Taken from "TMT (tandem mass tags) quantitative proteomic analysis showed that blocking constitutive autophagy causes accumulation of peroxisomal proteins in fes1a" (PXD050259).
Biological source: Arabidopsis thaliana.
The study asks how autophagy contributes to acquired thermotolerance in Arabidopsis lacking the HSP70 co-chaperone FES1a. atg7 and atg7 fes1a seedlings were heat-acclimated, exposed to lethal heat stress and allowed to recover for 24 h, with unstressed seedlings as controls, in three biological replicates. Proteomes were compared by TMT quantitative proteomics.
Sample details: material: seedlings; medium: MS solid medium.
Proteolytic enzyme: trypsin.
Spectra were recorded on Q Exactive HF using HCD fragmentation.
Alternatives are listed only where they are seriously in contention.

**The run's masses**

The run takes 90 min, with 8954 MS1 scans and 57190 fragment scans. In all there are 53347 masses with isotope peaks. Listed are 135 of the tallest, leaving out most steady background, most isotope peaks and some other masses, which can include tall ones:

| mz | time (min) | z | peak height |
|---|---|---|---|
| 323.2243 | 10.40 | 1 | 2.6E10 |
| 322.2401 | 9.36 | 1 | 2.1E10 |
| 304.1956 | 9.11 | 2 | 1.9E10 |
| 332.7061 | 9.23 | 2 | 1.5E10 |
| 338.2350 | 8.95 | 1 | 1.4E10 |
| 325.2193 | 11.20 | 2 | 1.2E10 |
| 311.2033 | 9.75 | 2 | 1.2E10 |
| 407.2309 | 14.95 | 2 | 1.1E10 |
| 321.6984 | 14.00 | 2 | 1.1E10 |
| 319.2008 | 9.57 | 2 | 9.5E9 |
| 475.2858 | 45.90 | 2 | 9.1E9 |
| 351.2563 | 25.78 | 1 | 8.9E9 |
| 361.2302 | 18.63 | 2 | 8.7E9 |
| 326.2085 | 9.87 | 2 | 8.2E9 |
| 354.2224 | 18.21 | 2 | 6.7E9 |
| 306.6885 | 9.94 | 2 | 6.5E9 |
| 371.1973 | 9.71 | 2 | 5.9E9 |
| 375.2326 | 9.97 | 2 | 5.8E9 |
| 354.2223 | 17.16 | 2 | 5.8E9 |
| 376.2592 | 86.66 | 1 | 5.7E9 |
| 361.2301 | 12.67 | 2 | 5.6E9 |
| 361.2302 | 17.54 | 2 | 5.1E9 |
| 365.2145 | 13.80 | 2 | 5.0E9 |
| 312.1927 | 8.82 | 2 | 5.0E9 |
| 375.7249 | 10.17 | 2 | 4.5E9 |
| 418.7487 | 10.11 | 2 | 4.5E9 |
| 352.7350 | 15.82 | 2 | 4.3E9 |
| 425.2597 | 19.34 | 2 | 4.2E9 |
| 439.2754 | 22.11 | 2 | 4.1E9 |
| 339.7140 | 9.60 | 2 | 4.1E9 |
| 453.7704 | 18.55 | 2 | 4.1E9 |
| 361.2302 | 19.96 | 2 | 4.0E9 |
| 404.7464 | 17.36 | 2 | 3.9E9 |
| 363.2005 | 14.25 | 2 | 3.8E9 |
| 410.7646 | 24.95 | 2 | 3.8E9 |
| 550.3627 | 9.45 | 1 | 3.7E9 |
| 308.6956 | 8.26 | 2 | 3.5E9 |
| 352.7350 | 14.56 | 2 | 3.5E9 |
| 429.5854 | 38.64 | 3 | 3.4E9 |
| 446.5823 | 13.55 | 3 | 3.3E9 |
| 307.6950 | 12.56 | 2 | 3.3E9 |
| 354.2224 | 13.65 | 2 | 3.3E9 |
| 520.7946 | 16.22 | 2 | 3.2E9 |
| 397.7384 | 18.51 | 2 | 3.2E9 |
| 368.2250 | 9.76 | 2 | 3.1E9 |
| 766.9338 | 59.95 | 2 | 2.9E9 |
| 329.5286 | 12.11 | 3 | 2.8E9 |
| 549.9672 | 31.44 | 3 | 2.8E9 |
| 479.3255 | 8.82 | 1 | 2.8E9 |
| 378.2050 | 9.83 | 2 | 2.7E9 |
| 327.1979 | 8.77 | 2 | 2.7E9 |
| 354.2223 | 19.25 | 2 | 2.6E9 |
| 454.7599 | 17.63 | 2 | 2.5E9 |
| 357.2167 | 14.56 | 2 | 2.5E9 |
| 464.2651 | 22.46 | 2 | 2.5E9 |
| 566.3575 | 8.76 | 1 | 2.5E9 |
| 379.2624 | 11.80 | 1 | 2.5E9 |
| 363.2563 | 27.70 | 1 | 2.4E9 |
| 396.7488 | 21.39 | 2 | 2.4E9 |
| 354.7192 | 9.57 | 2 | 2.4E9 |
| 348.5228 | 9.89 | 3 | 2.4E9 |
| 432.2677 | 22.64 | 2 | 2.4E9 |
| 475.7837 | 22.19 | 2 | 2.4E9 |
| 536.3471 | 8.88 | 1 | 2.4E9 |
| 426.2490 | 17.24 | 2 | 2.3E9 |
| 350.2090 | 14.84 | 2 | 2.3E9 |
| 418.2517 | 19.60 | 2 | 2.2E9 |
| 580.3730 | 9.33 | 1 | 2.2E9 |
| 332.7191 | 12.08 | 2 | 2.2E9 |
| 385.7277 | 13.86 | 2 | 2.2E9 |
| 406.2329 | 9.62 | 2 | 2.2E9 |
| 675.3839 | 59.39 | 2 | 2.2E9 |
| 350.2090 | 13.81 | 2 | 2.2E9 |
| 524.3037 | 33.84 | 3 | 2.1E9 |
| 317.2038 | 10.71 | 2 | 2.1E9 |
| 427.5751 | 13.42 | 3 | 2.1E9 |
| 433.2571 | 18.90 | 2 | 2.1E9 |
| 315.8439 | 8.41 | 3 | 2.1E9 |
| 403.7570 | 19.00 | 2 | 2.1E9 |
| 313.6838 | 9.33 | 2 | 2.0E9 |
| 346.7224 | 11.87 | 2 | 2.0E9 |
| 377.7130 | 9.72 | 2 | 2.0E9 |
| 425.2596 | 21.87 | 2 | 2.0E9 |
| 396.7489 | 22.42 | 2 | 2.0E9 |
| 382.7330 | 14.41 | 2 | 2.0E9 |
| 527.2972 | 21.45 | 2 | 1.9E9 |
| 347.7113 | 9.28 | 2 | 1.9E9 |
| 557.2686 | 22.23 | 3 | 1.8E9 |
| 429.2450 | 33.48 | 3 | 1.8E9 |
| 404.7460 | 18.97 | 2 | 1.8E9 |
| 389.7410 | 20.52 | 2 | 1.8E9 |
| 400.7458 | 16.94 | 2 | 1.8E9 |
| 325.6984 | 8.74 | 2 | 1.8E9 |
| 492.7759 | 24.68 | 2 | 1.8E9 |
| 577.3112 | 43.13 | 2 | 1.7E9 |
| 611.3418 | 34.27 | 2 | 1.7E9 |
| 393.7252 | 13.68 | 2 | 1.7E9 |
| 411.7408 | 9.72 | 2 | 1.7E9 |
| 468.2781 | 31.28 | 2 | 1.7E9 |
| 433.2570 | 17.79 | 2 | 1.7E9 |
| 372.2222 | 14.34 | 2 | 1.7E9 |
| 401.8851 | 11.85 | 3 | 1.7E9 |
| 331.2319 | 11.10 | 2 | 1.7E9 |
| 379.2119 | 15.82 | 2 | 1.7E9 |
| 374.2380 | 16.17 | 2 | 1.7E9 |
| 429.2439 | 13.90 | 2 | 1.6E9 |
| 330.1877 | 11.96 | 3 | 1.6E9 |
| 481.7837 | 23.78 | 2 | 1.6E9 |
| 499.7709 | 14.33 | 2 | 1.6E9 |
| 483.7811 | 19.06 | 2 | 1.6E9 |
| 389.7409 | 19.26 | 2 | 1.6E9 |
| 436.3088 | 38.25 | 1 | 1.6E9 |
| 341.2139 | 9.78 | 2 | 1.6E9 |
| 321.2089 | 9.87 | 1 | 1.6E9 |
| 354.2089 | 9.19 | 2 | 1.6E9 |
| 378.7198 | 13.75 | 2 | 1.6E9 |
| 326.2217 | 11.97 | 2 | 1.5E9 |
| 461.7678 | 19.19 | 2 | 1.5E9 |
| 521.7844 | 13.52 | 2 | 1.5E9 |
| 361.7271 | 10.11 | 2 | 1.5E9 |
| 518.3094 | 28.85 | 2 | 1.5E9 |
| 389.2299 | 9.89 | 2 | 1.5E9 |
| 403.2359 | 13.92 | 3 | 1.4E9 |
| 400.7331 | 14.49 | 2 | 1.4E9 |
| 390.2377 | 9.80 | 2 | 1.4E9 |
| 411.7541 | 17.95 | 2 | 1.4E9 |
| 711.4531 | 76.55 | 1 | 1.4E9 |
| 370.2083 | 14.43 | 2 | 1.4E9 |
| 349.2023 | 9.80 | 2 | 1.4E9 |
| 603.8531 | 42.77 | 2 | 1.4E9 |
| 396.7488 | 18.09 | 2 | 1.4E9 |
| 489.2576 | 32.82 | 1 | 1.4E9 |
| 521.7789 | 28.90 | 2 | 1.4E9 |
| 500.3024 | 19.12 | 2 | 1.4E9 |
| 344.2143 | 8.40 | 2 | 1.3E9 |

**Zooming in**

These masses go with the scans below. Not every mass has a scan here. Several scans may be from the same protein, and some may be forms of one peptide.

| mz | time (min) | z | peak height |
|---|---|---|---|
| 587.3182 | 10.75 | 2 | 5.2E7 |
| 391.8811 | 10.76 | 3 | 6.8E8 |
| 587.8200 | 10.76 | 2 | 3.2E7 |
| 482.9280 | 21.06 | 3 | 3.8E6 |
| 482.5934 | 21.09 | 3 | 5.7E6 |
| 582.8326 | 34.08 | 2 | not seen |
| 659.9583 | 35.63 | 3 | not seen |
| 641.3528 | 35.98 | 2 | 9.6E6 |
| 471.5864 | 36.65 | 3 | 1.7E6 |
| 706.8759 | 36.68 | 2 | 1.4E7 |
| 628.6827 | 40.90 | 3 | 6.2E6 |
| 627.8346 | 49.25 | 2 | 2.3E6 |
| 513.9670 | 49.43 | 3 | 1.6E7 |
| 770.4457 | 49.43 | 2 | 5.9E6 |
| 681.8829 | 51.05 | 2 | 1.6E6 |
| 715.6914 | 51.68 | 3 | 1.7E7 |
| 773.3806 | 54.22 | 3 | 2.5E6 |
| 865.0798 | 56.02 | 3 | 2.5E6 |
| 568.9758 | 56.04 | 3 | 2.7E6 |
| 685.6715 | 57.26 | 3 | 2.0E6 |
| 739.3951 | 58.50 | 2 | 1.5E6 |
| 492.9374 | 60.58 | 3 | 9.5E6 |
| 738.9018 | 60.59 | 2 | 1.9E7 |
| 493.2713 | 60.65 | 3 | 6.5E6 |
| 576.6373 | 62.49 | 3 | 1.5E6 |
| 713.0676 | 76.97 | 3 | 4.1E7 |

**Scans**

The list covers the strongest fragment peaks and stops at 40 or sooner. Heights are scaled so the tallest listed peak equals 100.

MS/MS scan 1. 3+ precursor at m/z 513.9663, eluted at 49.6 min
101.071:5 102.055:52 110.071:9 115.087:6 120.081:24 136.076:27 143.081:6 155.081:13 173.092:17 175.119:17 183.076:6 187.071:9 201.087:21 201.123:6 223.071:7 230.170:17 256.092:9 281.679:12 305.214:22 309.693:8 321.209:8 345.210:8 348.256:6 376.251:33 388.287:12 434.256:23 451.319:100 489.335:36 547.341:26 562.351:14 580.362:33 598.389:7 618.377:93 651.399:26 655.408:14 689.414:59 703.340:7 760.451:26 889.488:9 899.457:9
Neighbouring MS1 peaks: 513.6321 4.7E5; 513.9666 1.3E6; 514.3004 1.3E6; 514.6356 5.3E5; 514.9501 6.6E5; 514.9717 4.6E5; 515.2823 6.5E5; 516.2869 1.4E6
Potential peptides:
- [+304.2071]-AIEAAEAEK[+304.2071]: 0.99
Source protein: Alanine aminotransferase 2, mitochondrial (ALAAT2, Q9LDV4)
Identified fragments: 102.06 [immonium E]; 115.09 [int AA-CO]; 143.08 [int AA]; 173.09 [int EA-CO]; 183.08 [int EA-H2O]; 201.09 [int EA]; 281.68 [y2-H2O++]; 305.21 [whole tag]; 348.26 [a1]; 376.25 [b1]; 451.32 [y1]; 489.34 [b2]; 562.35 [y2-H2O]; 580.36 [y2]; 618.38 [b3]; 651.40 [y3]; 689.41 [b4]; 760.45 [b5]; 889.49 [b6]

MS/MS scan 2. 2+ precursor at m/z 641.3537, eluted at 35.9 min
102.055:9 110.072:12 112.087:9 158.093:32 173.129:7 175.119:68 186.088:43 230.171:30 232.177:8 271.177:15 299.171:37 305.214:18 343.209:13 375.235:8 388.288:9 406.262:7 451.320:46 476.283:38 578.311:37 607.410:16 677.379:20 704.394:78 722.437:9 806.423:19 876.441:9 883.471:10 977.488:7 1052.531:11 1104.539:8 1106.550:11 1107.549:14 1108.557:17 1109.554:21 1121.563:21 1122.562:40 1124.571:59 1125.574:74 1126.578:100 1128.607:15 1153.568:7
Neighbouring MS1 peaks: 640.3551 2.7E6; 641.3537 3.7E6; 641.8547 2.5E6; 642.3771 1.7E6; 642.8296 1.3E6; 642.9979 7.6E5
Potential peptides:
- [+304.2071]-TGDVETSLR: 0.99
Source protein: Probable protein phosphatase 2C 21 (PPC4-2, O81716)
Identified fragments: 102.06 [immonium E]; 112.09 [immonium R-NH3]; 158.09 [y1-NH3]; 175.12 [y1]; 271.18 [y2-NH3]; 305.21 [whole tag]; 375.24 [y3]; 406.26 [b1]; 476.28 [y4]; 578.31 [b3]; 677.38 [b4]; 704.39 [y6]; 806.42 [b5]; 876.44 [y8]

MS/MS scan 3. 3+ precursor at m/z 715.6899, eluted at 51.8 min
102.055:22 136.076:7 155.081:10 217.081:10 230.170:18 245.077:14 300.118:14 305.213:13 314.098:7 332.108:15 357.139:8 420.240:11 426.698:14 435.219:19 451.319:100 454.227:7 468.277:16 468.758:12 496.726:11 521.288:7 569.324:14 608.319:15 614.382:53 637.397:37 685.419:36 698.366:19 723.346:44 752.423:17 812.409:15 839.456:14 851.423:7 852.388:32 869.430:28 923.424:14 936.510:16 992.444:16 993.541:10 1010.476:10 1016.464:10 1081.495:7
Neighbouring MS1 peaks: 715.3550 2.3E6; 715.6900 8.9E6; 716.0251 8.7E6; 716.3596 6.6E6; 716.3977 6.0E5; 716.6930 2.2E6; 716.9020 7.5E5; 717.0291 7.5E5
Potential peptides:
- [+304.2071]-DTSDEASAAGPSDWK[+304.2071]: 0.99
Source protein: AT3g23700/MYM9_3 (SRRP1, Q9LK47)
Identified fragments: 102.06 [immonium E]; 155.08 [int GP]; 217.08 [int DE-CO]; 245.08 [int DE]; 300.12 [int PSD]; 305.21 [whole tag]; 314.10 [int SDE-H2O]; 332.11 [int SDE]; 357.14 [int GPSD]; 420.24 [b1]; 451.32 [y1]; 468.76 [y5++]; 521.29 [b2]; 608.32 [b3]; 637.40 [y2]; 723.35 [b4]; 752.42 [y3]; 839.46 [y4]; 852.39 [b5]; 923.42 [b6]; 936.51 [y5]; 992.44 [b7-H2O]; 1081.50 [b8]

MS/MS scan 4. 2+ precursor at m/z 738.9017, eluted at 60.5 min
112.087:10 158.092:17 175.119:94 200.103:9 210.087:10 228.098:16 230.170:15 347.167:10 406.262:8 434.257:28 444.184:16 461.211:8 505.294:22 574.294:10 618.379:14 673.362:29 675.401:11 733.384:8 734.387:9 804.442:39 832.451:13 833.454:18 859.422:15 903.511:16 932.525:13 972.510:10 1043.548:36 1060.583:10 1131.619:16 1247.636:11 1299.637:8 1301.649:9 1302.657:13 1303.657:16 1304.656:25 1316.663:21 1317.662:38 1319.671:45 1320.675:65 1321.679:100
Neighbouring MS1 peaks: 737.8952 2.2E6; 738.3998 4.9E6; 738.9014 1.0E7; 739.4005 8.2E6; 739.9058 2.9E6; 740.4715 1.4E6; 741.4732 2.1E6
Potential peptides:
- [+304.2071]-EALGEVLNGDR: 0.99
Source protein: Transmembrane 9 superfamily member 2 (TMN2, Q940S0) (or a close relative)
Identified fragments: 112.09 [immonium R-NH3]; 158.09 [y1-NH3]; 175.12 [y1]; 347.17 [y3]; 406.26 [a1]; 434.26 [b1]; 444.18 [y4-NH3]; 461.21 [y4]; 505.29 [b2]; 574.29 [y5]; 618.38 [b3]; 673.36 [y6]; 675.40 [b4]; 804.44 [b5]; 859.42 [y8]; 903.51 [b6]; 972.51 [y9]; 1043.55 [y10]

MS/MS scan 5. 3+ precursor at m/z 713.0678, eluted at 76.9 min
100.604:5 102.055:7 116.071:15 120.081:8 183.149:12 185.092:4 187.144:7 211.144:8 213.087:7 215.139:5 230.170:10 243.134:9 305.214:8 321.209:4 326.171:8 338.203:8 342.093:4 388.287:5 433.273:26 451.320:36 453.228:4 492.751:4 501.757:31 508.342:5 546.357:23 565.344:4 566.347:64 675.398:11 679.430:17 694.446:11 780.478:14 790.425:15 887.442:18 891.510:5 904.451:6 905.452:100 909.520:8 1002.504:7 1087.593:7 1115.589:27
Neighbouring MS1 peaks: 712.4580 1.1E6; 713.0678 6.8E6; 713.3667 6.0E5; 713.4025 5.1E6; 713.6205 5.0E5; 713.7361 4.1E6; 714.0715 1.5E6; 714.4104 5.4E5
Potential peptides:
- [+304.2071]-QLEDDPLLETLDK[+304.2071]: 0.99
Source protein: AT3g23700/MYM9_3 (SRRP1, Q9LK47)
Identified fragments: 102.06 [immonium E]; 183.15 [int PL-CO]; 185.09 [int DP-CO]; 187.14 [int TL-CO]; 211.14 [int PL]; 213.09 [int DP]; 215.14 [int TL]; 243.13 [int LE]; 305.21 [whole tag]; 326.17 [int DPL]; 433.27 [b1]; 451.32 [y1]; 546.36 [b2]; 566.35 [y2]; 675.40 [b3]; 679.43 [y3]; 780.48 [y4]; 790.43 [b4]; 887.44 [b5-H2O]; 891.51 [y5-H2O]; 905.45 [b5]; 909.52 [y5]; 1002.50 [b6]; 1087.59 [a7]; 1115.59 [b7]

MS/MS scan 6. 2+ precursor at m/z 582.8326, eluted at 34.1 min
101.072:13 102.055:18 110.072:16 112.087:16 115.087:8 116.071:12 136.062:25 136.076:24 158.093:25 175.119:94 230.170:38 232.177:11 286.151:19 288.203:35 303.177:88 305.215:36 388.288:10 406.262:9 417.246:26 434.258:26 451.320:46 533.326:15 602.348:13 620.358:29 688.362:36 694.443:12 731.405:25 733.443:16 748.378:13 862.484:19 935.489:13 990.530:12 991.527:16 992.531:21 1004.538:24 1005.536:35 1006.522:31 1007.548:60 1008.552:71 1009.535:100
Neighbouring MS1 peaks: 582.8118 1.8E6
Potential peptides:
- [+304.2071]-EVSLEQR: 0.99
Source protein: Patched family protein (ATNPC1-2, F4JTN1)
Identified fragments: 101.07 [immonium Q]; 102.06 [immonium E]; 112.09 [immonium R-NH3]; 158.09 [y1-NH3]; 175.12 [y1]; 286.15 [y2-NH3]; 303.18 [y2]; 305.22 [whole tag]; 406.26 [a1]; 434.26 [b1]; 533.33 [b2]; 602.35 [b3-H2O]; 620.36 [b3]; 731.41 [y6]; 733.44 [b4]; 862.48 [b5]

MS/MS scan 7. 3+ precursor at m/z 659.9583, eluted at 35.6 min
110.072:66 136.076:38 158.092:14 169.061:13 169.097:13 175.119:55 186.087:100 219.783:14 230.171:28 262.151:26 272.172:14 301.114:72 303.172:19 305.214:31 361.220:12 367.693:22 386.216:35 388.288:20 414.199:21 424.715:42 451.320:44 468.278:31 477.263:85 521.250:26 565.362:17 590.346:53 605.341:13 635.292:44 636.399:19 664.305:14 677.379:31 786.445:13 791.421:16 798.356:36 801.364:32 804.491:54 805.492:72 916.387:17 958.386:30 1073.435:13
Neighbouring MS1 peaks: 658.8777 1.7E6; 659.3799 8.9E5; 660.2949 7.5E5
Potential peptides:
- [+304.2071]-GDLSNNDC[+57.0215]YNC[+57.0215]VSR: 0.90
Source protein: Plasmodesmata-located protein 3 (PDLP3, O22784)
Identified fragments: 136.08 [immonium Y]; 158.09 [y1-NH3]; 175.12 [y1]; 262.15 [y2]; 305.21 [whole tag]; 361.22 [y3]; 477.26 [b2]; 521.25 [y4]; 590.35 [b3]; 635.29 [y5]; 677.38 [b4]; 791.42 [b5]; 798.36 [y6]; 958.39 [y7]

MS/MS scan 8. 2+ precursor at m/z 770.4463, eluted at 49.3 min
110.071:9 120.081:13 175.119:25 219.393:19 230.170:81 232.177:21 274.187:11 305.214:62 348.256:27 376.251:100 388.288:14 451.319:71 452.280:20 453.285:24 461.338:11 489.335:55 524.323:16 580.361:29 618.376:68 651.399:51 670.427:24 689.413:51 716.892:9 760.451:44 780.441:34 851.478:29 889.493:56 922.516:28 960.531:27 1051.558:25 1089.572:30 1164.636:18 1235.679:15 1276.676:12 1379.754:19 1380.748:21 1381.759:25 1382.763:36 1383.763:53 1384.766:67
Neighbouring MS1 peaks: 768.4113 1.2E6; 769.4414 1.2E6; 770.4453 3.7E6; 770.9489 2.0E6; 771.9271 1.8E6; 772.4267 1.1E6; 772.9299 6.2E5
Same neutral mass as scan 1, at another charge and at about the same time. The peaks in common include that scan's b2, b3, b4, b5, b6, y1, y2 and y3.
Potential peptides:
- [+304.2071]-AIEAAEAEK[+304.2071]: 0.99
Source protein: Alanine aminotransferase 2, mitochondrial (ALAAT2, Q9LDV4)
Identified fragments: 305.21 [whole tag]; 348.26 [a1]; 376.25 [b1]; 451.32 [y1]; 461.34 [a2]; 489.34 [b2]; 580.36 [y2]; 618.38 [b3]; 651.40 [y3]; 689.41 [b4]; 760.45 [b5]; 780.44 [y4]; 851.48 [y5]; 889.49 [b6]; 922.52 [y6]; 960.53 [b7]; 1051.56 [y7]; 1089.57 [b8]; 1164.64 [y8]

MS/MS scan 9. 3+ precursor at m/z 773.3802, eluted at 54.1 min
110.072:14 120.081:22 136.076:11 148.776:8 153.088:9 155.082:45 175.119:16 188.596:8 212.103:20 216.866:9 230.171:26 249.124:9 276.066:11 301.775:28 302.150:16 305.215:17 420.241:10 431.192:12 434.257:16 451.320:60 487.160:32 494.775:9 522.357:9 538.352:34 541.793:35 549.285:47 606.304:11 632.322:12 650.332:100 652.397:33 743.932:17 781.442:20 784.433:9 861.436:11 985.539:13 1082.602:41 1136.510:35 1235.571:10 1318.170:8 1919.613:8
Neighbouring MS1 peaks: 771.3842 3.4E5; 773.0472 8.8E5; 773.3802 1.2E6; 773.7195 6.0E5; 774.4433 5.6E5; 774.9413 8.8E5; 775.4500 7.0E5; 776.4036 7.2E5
Potential peptides:
- [+304.2071]-EDTPNC[+57.0215]DVPGFENSK[+304.2071] with an M+1 precursor: 0.99
Source protein: protein-synthesizing GTPase (At1g04170, A0A384KBB6)
Identified fragments: 120.08 [immonium F]; 155.08 [int PG]; 212.10 [int PN]; 276.07 [int C[+57.0215]D]; 302.15 [int PGF]; 305.22 [whole tag]; 431.19 [int PGFE]; 434.26 [b1]; 451.32 [y1]; 487.16 [int PNC[+57.0215]D]; 538.35 [y2]; 541.79 [y7++]; 549.29 [b2]; 632.32 [b3-H2O]; 650.33 [b3]; 652.40 [y3]; 781.44 [y4]; 861.44 [b5]; 985.54 [y6]

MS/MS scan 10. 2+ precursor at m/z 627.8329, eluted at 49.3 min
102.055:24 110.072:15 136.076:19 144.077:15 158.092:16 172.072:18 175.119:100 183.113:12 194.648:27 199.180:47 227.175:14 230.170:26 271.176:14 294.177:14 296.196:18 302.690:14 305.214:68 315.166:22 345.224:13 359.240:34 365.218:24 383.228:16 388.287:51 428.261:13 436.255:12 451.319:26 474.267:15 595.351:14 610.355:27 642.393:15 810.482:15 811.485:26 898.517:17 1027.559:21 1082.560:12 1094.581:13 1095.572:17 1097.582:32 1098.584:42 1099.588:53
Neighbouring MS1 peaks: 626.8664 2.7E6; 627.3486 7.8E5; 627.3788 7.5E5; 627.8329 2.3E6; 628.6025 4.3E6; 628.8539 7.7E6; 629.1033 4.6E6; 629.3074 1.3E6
Potential peptides:
- [+304.2071]-EEMSSVLR: 0.55
Source protein: Large ribosomal subunit protein eL36y (RPL36B, Q9M352) (or a close relative), if the peptide is right
Identified fragments: 102.06 [immonium E]; 158.09 [y1-NH3]; 175.12 [y1]; 271.18 [y2-NH3]; 305.21 [whole tag]

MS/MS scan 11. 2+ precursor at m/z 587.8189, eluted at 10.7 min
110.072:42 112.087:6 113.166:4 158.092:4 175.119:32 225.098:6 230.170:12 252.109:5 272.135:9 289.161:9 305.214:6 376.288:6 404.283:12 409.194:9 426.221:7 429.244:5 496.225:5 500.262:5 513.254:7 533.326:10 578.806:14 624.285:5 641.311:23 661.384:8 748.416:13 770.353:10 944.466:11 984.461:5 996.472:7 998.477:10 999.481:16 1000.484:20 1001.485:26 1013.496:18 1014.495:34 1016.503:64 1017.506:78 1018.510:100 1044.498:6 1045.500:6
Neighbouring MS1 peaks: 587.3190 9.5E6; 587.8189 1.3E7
Potential peptides:
- [+304.2071]-VEQSHNR with an M+1 precursor: 0.99
Source protein: Serine/arginine-rich splicing factor RSZ22 (RSZ22, O81126) (or a close relative)
Identified fragments: 110.07 [immonium H]; 112.09 [immonium R-NH3]; 158.09 [y1-NH3]; 175.12 [y1]; 272.14 [y2-NH3]; 289.16 [y2]; 305.21 [whole tag]; 376.29 [a1]; 404.28 [b1]; 409.19 [y3-NH3]; 426.22 [y3]; 496.23 [y4-NH3]; 500.26 [b6++]; 513.25 [y4]; 533.33 [b2]; 578.81 [p-NH3++]; 624.29 [y5-NH3]; 641.31 [y5]; 661.38 [b3]; 748.42 [b4]; 770.35 [y6]

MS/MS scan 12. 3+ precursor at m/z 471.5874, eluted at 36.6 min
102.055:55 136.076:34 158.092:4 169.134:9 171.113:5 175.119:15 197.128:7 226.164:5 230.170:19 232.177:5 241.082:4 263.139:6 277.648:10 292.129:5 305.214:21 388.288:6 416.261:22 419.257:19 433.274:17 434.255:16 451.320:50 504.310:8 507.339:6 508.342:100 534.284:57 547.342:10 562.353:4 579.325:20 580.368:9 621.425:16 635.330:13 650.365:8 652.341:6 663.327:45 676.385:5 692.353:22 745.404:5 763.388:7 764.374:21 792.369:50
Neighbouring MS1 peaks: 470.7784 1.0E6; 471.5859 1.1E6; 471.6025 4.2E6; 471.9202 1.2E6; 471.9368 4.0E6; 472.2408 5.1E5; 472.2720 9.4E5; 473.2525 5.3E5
Potential peptides:
- [+304.2071]-QSGDAAYGALR: 0.99
Source protein: Methionine S-methyltransferase (MMT1, Q9LTB2)
Identified fragments: 136.08 [immonium Y]; 158.09 [y1-NH3]; 175.12 [y1]; 292.13 [int AYG]; 305.21 [whole tag]; 416.26 [y4]; 433.27 [b1]; 579.33 [y5]; 650.37 [y6]; 692.35 [b4]; 763.39 [b5]

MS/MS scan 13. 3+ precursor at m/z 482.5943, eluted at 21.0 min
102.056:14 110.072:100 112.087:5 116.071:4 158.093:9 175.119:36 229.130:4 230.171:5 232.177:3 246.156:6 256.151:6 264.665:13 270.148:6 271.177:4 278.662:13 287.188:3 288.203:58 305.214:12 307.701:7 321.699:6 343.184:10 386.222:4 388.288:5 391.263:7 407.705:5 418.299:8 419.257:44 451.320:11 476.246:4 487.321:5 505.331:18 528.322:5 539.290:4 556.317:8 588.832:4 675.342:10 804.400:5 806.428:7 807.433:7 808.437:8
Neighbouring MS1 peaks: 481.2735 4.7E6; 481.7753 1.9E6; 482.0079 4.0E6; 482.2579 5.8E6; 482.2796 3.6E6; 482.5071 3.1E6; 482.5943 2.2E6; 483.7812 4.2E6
Potential peptides:
- [+304.2071]-ISHEAQVSDR: 0.99
Source protein: Casein kinase 1-like protein 4 (CKL4, Q8LPI7)
Identified fragments: 102.06 [immonium E]; 110.07 [immonium H]; 112.09 [immonium R-NH3]; 158.09 [y1-NH3]; 175.12 [y1]; 305.21 [whole tag]; 321.70 [b3++]; 386.22 [b4++]; 418.30 [b1]; 476.25 [y4]; 487.32 [b2-H2O]; 505.33 [b2]; 675.34 [y6]

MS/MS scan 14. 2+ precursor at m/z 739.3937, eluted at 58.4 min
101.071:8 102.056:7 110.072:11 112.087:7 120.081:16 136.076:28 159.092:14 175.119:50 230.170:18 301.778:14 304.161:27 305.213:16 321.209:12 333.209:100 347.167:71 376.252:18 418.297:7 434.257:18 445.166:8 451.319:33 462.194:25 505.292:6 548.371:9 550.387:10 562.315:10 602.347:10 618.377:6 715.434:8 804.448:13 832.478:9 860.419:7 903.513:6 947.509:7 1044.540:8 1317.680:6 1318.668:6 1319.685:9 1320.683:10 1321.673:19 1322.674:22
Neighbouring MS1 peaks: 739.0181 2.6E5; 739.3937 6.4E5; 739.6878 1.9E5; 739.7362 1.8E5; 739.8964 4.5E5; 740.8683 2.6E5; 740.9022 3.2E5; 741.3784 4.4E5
Compared with scan 4, the neutral mass is about 0.98 Da heavier. Recurring here: that scan's b1, b2, b3, b5, b6, y1 and y3. Moved by the same mass: scan 4's y4 to 462.19, y8 to 860.42, y10 to 1044.54.
Potential peptides:
- [+304.2071]-EALGEVLN[+0.9840]GDR: 0.99
Source protein: Transmembrane 9 superfamily member 2 (TMN2, Q940S0) (or a close relative)
Identified fragments: 102.06 [immonium E]; 112.09 [immonium R-NH3]; 175.12 [y1]; 305.21 [whole tag]; 347.17 [y3]; 434.26 [b1]; 445.17 [y4-NH3]; 462.19 [y4]; 505.29 [b2]; 618.38 [b3]; 804.45 [b5]; 860.42 [y8]; 903.51 [b6]; 1044.54 [y10]

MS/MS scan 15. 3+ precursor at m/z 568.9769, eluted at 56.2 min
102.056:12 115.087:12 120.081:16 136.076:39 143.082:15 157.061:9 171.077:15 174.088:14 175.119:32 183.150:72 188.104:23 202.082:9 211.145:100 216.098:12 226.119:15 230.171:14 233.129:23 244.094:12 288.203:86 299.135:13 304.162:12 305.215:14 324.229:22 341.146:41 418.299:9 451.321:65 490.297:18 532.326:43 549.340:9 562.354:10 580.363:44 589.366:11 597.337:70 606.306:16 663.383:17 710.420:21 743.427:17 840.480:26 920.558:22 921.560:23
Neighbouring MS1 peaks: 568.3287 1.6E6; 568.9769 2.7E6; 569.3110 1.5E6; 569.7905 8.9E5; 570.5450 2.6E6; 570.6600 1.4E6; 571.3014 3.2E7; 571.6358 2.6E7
Potential peptides:
- NSPILPQDPYEK[+304.2071]: 0.99
Source protein: Glutathione S-transferase U1 (GSTU1, Q9ZW30)
Identified fragments: 102.06 [immonium E]; 136.08 [immonium Y]; 174.09 [a2]; 202.08 [b2]; 299.14 [b3]; 305.22 [whole tag]; 324.23 [int PIL]; 341.15 [int PQD]; 451.32 [y1]; 549.34 [int PILPQ]; 562.35 [y2-H2O]; 580.36 [y2]; 743.43 [y3]; 840.48 [y4]

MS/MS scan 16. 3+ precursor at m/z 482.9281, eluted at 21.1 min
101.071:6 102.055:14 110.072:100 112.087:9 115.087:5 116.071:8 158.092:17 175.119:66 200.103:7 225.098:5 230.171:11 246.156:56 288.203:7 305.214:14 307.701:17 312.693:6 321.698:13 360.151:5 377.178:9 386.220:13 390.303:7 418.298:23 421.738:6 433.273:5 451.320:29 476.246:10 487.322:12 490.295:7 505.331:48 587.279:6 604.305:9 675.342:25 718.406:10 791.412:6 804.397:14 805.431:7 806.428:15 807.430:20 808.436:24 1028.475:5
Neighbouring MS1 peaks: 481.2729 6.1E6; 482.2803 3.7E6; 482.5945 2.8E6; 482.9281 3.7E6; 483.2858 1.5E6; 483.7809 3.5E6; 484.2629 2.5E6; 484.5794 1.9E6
Potential peptides:
- [+304.2071]-ISHEAQVSDR with an M+1 precursor: 0.99
Source protein: Casein kinase 1-like protein 4 (CKL4, Q8LPI7)
Identified fragments: 101.07 [immonium Q]; 102.06 [immonium E]; 110.07 [immonium H]; 112.09 [immonium R-NH3]; 158.09 [y1-NH3]; 175.12 [y1]; 200.10 [int AQ]; 225.10 [int SH]; 305.21 [whole tag]; 312.69 [b3-H2O++]; 321.70 [b3++]; 360.15 [y3-NH3]; 377.18 [y3]; 386.22 [b4++]; 390.30 [a1]; 418.30 [b1]; 421.74 [b5++]; 476.25 [y4]; 487.32 [b2-H2O]; 505.33 [b2]; 587.28 [y5-NH3]; 604.31 [y5]; 675.34 [y6]; 1028.48 [y9]

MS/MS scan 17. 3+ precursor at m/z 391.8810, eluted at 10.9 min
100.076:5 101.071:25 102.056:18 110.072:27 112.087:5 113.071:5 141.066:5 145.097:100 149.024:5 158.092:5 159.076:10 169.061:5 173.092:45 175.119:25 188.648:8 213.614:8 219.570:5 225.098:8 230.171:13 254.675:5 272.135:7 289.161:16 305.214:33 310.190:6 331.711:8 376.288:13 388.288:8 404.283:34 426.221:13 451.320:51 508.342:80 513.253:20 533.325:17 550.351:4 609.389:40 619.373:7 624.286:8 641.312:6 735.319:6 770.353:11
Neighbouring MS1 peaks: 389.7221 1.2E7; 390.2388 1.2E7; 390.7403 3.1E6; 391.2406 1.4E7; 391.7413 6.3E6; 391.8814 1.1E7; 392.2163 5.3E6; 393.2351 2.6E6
Potential peptides:
- [+304.2071]-VEQSHNR: 0.99
Source protein: Serine/arginine-rich splicing factor RSZ22 (RSZ22, O81126) (or a close relative)
Identified fragments: 101.07 [immonium Q]; 102.06 [immonium E]; 110.07 [immonium H]; 112.09 [immonium R-NH3]; 158.09 [y1-NH3]; 175.12 [y1]; 213.61 [y3++]; 272.14 [y2-NH3]; 289.16 [y2]; 305.21 [whole tag]; 376.29 [a1]; 404.28 [b1]; 426.22 [y3]; 513.25 [y4]; 533.33 [b2]; 624.29 [y5-NH3]; 641.31 [y5]; 770.35 [y6]

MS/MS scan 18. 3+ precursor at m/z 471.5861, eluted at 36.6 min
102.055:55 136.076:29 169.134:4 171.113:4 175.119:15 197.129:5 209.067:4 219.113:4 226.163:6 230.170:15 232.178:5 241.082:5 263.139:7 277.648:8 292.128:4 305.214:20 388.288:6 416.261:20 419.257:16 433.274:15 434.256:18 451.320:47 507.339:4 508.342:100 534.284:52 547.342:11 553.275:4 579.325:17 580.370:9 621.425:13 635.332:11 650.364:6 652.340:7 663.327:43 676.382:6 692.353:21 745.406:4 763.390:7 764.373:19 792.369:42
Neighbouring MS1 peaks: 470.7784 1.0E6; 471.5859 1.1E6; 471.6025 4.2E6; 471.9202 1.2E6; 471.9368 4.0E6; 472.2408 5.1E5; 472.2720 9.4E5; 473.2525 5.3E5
Same precursor as scan 12 and at about the same time. Shared peaks include scan 12's b1, b4, b5, y1, y4, y5 and y6.
Potential peptides:
- [+304.2071]-QSGDAAYGALR: 0.99
Source protein: Methionine S-methyltransferase (MMT1, Q9LTB2)
Identified fragments: 136.08 [immonium Y]; 175.12 [y1]; 305.21 [whole tag]; 416.26 [y4]; 433.27 [b1]; 579.33 [y5]; 650.36 [y6]; 692.35 [b4]; 763.39 [b5]

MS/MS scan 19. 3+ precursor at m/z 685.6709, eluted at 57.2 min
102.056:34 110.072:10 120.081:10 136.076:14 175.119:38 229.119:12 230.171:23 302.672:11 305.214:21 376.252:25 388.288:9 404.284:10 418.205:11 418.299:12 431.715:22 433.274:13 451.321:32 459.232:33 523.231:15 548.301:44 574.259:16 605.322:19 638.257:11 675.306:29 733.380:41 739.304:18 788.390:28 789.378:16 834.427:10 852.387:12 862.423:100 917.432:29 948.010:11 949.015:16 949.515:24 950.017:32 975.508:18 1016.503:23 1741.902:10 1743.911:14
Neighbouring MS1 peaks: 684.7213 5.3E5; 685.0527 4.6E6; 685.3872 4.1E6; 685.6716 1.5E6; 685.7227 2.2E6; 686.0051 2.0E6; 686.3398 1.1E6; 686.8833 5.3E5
Potential peptides:
- [+304.2071]-AGDGQEIVELTDSNM[+15.9949]R: 0.99
Source protein: Methionine S-methyltransferase (MMT1, Q9LTB2)
Identified fragments: 102.06 [immonium E]; 175.12 [y1]; 229.12 [int VE]; 305.21 [whole tag]; 376.25 [b1]; 433.27 [b2]; 459.23 [y4-CH4SO]; 523.23 [y4]; 548.30 [b3]; 574.26 [y5-CH4SO]; 605.32 [b4]; 638.26 [y5]; 675.31 [y6-CH4SO]; 733.38 [b5]; 739.30 [y6]; 788.39 [y7-CH4SO]; 834.43 [a6]; 852.39 [y7]; 862.42 [b6]; 917.43 [y8-CH4SO]; 975.51 [b7]; 1016.50 [y9-CH4SO]

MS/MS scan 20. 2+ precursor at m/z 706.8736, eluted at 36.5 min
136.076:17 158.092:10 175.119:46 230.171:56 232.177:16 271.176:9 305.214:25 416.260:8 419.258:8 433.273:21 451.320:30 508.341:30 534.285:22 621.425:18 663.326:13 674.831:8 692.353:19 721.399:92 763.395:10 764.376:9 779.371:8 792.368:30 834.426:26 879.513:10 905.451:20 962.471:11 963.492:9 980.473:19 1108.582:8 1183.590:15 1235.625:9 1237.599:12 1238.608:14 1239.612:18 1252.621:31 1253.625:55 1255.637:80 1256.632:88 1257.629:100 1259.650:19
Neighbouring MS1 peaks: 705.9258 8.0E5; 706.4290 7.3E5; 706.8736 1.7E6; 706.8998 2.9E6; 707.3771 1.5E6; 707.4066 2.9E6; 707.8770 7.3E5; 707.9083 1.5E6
Same neutral mass as scan 18, at another charge and at about the same time. Shared peaks include scan 18's b1, b4, b5, y1 and y4.
Potential peptides:
- [+304.2071]-QSGDAAYGALR: 0.99
Source protein: Methionine S-methyltransferase (MMT1, Q9LTB2)
Identified fragments: 136.08 [immonium Y]; 158.09 [y1-NH3]; 175.12 [y1]; 271.18 [y2-NH3]; 305.21 [whole tag]; 416.26 [y4]; 433.27 [b1]; 692.35 [b4]; 721.40 [y7]; 763.40 [b5]; 834.43 [b6]; 962.47 [y10-H2O]; 980.47 [y10]

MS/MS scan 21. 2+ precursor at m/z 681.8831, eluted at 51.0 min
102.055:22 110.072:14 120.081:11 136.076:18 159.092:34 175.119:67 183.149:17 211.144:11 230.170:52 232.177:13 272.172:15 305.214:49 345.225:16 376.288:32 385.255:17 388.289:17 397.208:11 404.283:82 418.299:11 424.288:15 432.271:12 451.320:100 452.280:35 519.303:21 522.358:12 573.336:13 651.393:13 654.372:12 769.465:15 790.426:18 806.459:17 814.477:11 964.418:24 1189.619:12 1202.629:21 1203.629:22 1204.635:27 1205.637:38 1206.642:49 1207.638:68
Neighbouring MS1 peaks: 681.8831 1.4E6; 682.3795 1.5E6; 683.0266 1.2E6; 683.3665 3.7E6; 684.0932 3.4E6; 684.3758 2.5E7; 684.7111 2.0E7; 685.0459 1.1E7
Potential peptides:
- [+304.2071]-NLEEVEAVR: 0.90
Source protein: Glutathione S-transferase U1 (GSTU1, Q9ZW30)
Identified fragments: 102.06 [immonium E]; 175.12 [y1]; 305.21 [whole tag]; 345.23 [y3]; 573.34 [y5]; 790.43 [b4]

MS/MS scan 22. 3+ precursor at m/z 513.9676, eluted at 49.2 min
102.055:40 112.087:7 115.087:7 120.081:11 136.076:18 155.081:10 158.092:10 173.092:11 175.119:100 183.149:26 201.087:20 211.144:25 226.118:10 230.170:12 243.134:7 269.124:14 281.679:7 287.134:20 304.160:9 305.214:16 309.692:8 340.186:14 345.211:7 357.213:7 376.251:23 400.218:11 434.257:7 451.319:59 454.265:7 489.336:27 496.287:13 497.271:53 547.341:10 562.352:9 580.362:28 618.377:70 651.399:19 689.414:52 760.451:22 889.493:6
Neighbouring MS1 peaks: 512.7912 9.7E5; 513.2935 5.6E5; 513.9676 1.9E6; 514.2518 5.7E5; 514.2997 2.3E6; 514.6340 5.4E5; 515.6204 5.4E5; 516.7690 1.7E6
Same neutral mass as scan 8, in a different charge state and at about the same time. Recurring here: scan 8's b2, b3, b4, b5, b6, y1, y2 and y3.
Potential peptides:
- [+304.2071]-AIEAAEAEK[+304.2071]: 0.99
Source protein: Alanine aminotransferase 2, mitochondrial (ALAAT2, Q9LDV4)
Identified fragments: 102.06 [immonium E]; 281.68 [y2-H2O++]; 305.21 [whole tag]; 376.25 [b1]; 451.32 [y1]; 489.34 [b2]; 562.35 [y2-H2O]; 580.36 [y2]; 618.38 [b3]; 651.40 [y3]; 689.41 [b4]; 760.45 [b5]; 889.49 [b6]

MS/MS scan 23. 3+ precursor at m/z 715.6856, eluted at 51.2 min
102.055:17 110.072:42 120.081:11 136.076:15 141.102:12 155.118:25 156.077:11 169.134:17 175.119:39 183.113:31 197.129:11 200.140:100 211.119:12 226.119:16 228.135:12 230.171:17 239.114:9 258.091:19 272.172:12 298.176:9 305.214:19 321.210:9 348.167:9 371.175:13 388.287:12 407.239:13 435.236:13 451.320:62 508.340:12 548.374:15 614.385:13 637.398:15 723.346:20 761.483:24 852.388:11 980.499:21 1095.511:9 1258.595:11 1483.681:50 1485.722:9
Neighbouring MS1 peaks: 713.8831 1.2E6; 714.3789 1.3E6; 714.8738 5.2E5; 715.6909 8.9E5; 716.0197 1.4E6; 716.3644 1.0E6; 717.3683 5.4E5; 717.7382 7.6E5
The same precursor as scan 3. The peaks in common include that scan's b4, b5, y1 and y2.
Potential peptides:
- [+304.2071]-DTSDEASAAGPSDWK[+304.2071]: 0.90
Source protein: AT3g23700/MYM9_3 (SRRP1, Q9LK47)
Identified fragments: 102.06 [immonium E]; 305.21 [whole tag]; 451.32 [y1]; 637.40 [y2]; 723.35 [b4]; 852.39 [b5]

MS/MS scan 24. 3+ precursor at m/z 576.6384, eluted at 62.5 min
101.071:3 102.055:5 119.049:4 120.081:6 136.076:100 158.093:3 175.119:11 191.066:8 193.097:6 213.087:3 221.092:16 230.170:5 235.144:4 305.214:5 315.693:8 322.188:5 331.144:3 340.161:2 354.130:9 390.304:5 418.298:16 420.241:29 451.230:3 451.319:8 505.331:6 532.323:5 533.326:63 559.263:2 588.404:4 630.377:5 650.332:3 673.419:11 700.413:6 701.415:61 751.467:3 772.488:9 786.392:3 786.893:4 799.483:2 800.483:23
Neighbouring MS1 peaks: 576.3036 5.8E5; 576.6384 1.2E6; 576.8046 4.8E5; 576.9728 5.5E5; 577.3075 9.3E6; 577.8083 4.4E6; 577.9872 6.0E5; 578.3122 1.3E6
Potential peptides:
- [+304.2071]-VTERELEDEFR with an M+1 precursor: 0.60
Source protein: Serine/arginine-rich splicing factor RSZ22 (RSZ22, O81126) (or a close relative), if the peptide is right
Identified fragments: 102.06 [immonium E]; 120.08 [immonium F]; 158.09 [y1-NH3]; 175.12 [y1]; 305.21 [whole tag]; 322.19 [y2]; 451.23 [y3]; 505.33 [b2]

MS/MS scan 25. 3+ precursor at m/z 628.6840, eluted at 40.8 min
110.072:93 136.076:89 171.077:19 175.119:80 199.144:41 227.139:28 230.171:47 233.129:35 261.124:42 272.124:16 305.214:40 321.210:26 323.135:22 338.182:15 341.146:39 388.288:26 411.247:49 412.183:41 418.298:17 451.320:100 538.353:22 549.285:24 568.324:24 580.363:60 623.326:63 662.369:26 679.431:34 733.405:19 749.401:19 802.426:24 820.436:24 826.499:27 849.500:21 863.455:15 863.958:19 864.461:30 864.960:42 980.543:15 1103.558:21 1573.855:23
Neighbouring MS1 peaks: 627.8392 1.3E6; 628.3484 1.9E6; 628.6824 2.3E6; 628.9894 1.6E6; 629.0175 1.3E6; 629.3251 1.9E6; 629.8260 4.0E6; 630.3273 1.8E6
Potential peptides:
- [+304.2071]-LSEDGENDK[+304.2071]LR: 0.90
Source protein: Probable protein phosphatase 2C 21 (PPC4-2, O81716)
Identified fragments: 175.12 [y1]; 305.21 [whole tag]; 418.30 [b1]; 568.32 [y7++]; 749.40 [b4]
Looks chimeric with: [+304.2071]-EDLASYAAHPDHVR [z=3] - 411.25 [y3]; 549.29 [b2]; 623.33 [y5]; 662.37 [b3]; 733.41 [b4]; 820.44 [b5]

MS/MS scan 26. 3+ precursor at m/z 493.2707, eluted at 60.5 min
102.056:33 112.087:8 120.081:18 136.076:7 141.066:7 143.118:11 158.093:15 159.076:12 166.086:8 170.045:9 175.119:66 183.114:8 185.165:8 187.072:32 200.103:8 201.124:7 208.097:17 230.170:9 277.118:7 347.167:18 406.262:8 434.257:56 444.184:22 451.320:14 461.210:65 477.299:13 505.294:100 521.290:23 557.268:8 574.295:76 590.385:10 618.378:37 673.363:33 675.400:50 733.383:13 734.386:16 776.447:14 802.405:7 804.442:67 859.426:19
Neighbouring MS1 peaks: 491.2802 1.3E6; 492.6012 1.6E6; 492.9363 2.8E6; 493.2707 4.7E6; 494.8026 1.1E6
Potential peptides:
- [+304.2071]-EALGEVLNGDR with an M+1 precursor: 0.99
Source protein: Transmembrane 9 superfamily member 2 (TMN2, Q940S0) (or a close relative)
Identified fragments: 102.06 [immonium E]; 112.09 [immonium R-NH3]; 158.09 [y1-NH3]; 159.08 [int GE-CO]; 175.12 [y1]; 187.07 [int GE]; 347.17 [y3]; 406.26 [a1]; 434.26 [b1]; 444.18 [y4-NH3]; 461.21 [y4]; 477.30 [a2]; 505.29 [b2]; 557.27 [y5-NH3]; 574.30 [y5]; 590.39 [a3]; 618.38 [b3]; 673.36 [y6]; 675.40 [b4]; 776.45 [a5]; 802.41 [y7]; 804.44 [b5]; 859.43 [y8]

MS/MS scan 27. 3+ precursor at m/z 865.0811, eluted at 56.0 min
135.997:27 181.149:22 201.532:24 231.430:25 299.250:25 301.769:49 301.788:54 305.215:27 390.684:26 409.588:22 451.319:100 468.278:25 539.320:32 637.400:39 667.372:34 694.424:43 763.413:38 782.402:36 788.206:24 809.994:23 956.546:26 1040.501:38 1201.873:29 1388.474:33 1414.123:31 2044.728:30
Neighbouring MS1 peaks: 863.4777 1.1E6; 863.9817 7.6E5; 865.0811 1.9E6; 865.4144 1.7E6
Potential peptides:
- [+304.2071]-YAQDEEAADDQEETGWK[+304.2071]: 0.99
Source protein: Transmembrane 9 superfamily member 2 (TMN2, Q940S0) (or a close relative)
Identified fragments: 305.22 [whole tag]; 451.32 [y1]; 468.28 [b1]; 539.32 [b2]; 637.40 [y2]; 667.37 [b3]; 694.42 [y3]; 782.40 [b4]; 1040.50 [b6]

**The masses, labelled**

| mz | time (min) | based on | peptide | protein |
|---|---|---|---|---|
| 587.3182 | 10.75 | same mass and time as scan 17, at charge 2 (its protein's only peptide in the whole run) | [+304.2071]-VEQSHNR | RSZ22 (or a close relative) (rests on one peptide) |
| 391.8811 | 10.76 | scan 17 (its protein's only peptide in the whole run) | [+304.2071]-VEQSHNR | RSZ22 (or a close relative) (rests on one peptide) |
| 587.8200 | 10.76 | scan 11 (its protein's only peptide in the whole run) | [+304.2071]-VEQSHNR with an M+1 precursor | RSZ22 (or a close relative) (rests on one peptide) |
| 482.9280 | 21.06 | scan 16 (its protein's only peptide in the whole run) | [+304.2071]-ISHEAQVSDR with an M+1 precursor | CKL4 (rests on one peptide) |
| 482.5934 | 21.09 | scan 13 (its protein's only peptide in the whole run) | [+304.2071]-ISHEAQVSDR | CKL4 (rests on one peptide) |
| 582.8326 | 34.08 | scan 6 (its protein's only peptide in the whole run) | [+304.2071]-EVSLEQR | ATNPC1-2 (rests on one peptide) |
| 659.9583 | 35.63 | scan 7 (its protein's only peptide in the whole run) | [+304.2071]-GDLSNNDC[+57.0215]YNC[+57.0215]VSR | PDLP3 (rests on one peptide) |
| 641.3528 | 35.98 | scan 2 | [+304.2071]-TGDVETSLR | PPC4-2 |
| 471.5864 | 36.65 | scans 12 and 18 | [+304.2071]-QSGDAAYGALR | MMT1 |
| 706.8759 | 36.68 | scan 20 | [+304.2071]-QSGDAAYGALR | MMT1 |
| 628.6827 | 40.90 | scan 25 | [+304.2071]-LSEDGENDK[+304.2071]LR | PPC4-2 |
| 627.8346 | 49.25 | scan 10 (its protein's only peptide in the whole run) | [+304.2071]-EEMSSVLR (uncertain) | RPL36B (or a close relative), if the peptide is right (rests on one peptide) |
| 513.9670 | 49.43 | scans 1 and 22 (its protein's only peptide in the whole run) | [+304.2071]-AIEAAEAEK[+304.2071] | ALAAT2 (rests on one peptide) |
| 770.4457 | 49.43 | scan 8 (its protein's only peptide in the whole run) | [+304.2071]-AIEAAEAEK[+304.2071] | ALAAT2 (rests on one peptide) |
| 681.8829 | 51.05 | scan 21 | [+304.2071]-NLEEVEAVR | GSTU1 |
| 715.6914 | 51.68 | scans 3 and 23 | [+304.2071]-DTSDEASAAGPSDWK[+304.2071] | SRRP1 |
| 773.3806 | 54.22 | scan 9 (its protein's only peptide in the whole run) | [+304.2071]-EDTPNC[+57.0215]DVPGFENSK[+304.2071] with an M+1 precursor | protein-synthesizing GTPase (A0A384KBB6) (rests on one peptide) |
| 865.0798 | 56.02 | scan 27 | [+304.2071]-YAQDEEAADDQEETGWK[+304.2071] | TMN2 (or a close relative) |
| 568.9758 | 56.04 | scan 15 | NSPILPQDPYEK[+304.2071] | GSTU1 |
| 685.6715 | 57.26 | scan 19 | [+304.2071]-AGDGQEIVELTDSNM[+15.9949]R | MMT1 |
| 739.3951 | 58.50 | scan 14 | [+304.2071]-EALGEVLN[+0.9840]GDR | TMN2 (or a close relative) |
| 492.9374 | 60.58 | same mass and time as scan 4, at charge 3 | [+304.2071]-EALGEVLNGDR | TMN2 (or a close relative) |
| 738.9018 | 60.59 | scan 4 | [+304.2071]-EALGEVLNGDR | TMN2 (or a close relative) |
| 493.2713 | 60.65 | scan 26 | [+304.2071]-EALGEVLNGDR with an M+1 precursor | TMN2 (or a close relative) |
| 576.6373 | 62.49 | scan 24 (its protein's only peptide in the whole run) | [+304.2071]-VTERELEDEFR with an M+1 precursor (uncertain) | RSZ22 (or a close relative), if the peptide is right (rests on one peptide) |
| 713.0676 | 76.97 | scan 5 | [+304.2071]-QLEDDPLLETLDK[+304.2071] | SRRP1 |

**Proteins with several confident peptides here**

- Scans 2 and 25: 2 peptides of Probable protein phosphatase 2C 21 (PPC4-2, O81716). These scans cover residues 13-23 and 84-92 of its 355 residues.
- Scans 3, 5 and 23: 2 peptides of AT3g23700/MYM9_3 (SRRP1, Q9LK47). These scans cover residues 84-98 and 271-283 of its 392 residues.
- Scans 4, 14, 26 and 27: 2 peptides of Transmembrane 9 superfamily member 2 (TMN2, Q940S0). These scans cover residues 72-82 and 261-277 of its 592 residues. Each could also come from a close relative.
- Scans 12, 18, 19 and 20: 2 peptides of Methionine S-methyltransferase (MMT1, Q9LTB2). These scans cover residues 16-26 and 1006-1021 of its 1071 residues.
- Scans 15 and 21: 2 peptides of Glutathione S-transferase U1 (GSTU1, Q9ZW30). These scans cover residues 83-94 and 193-201 of its 224 residues.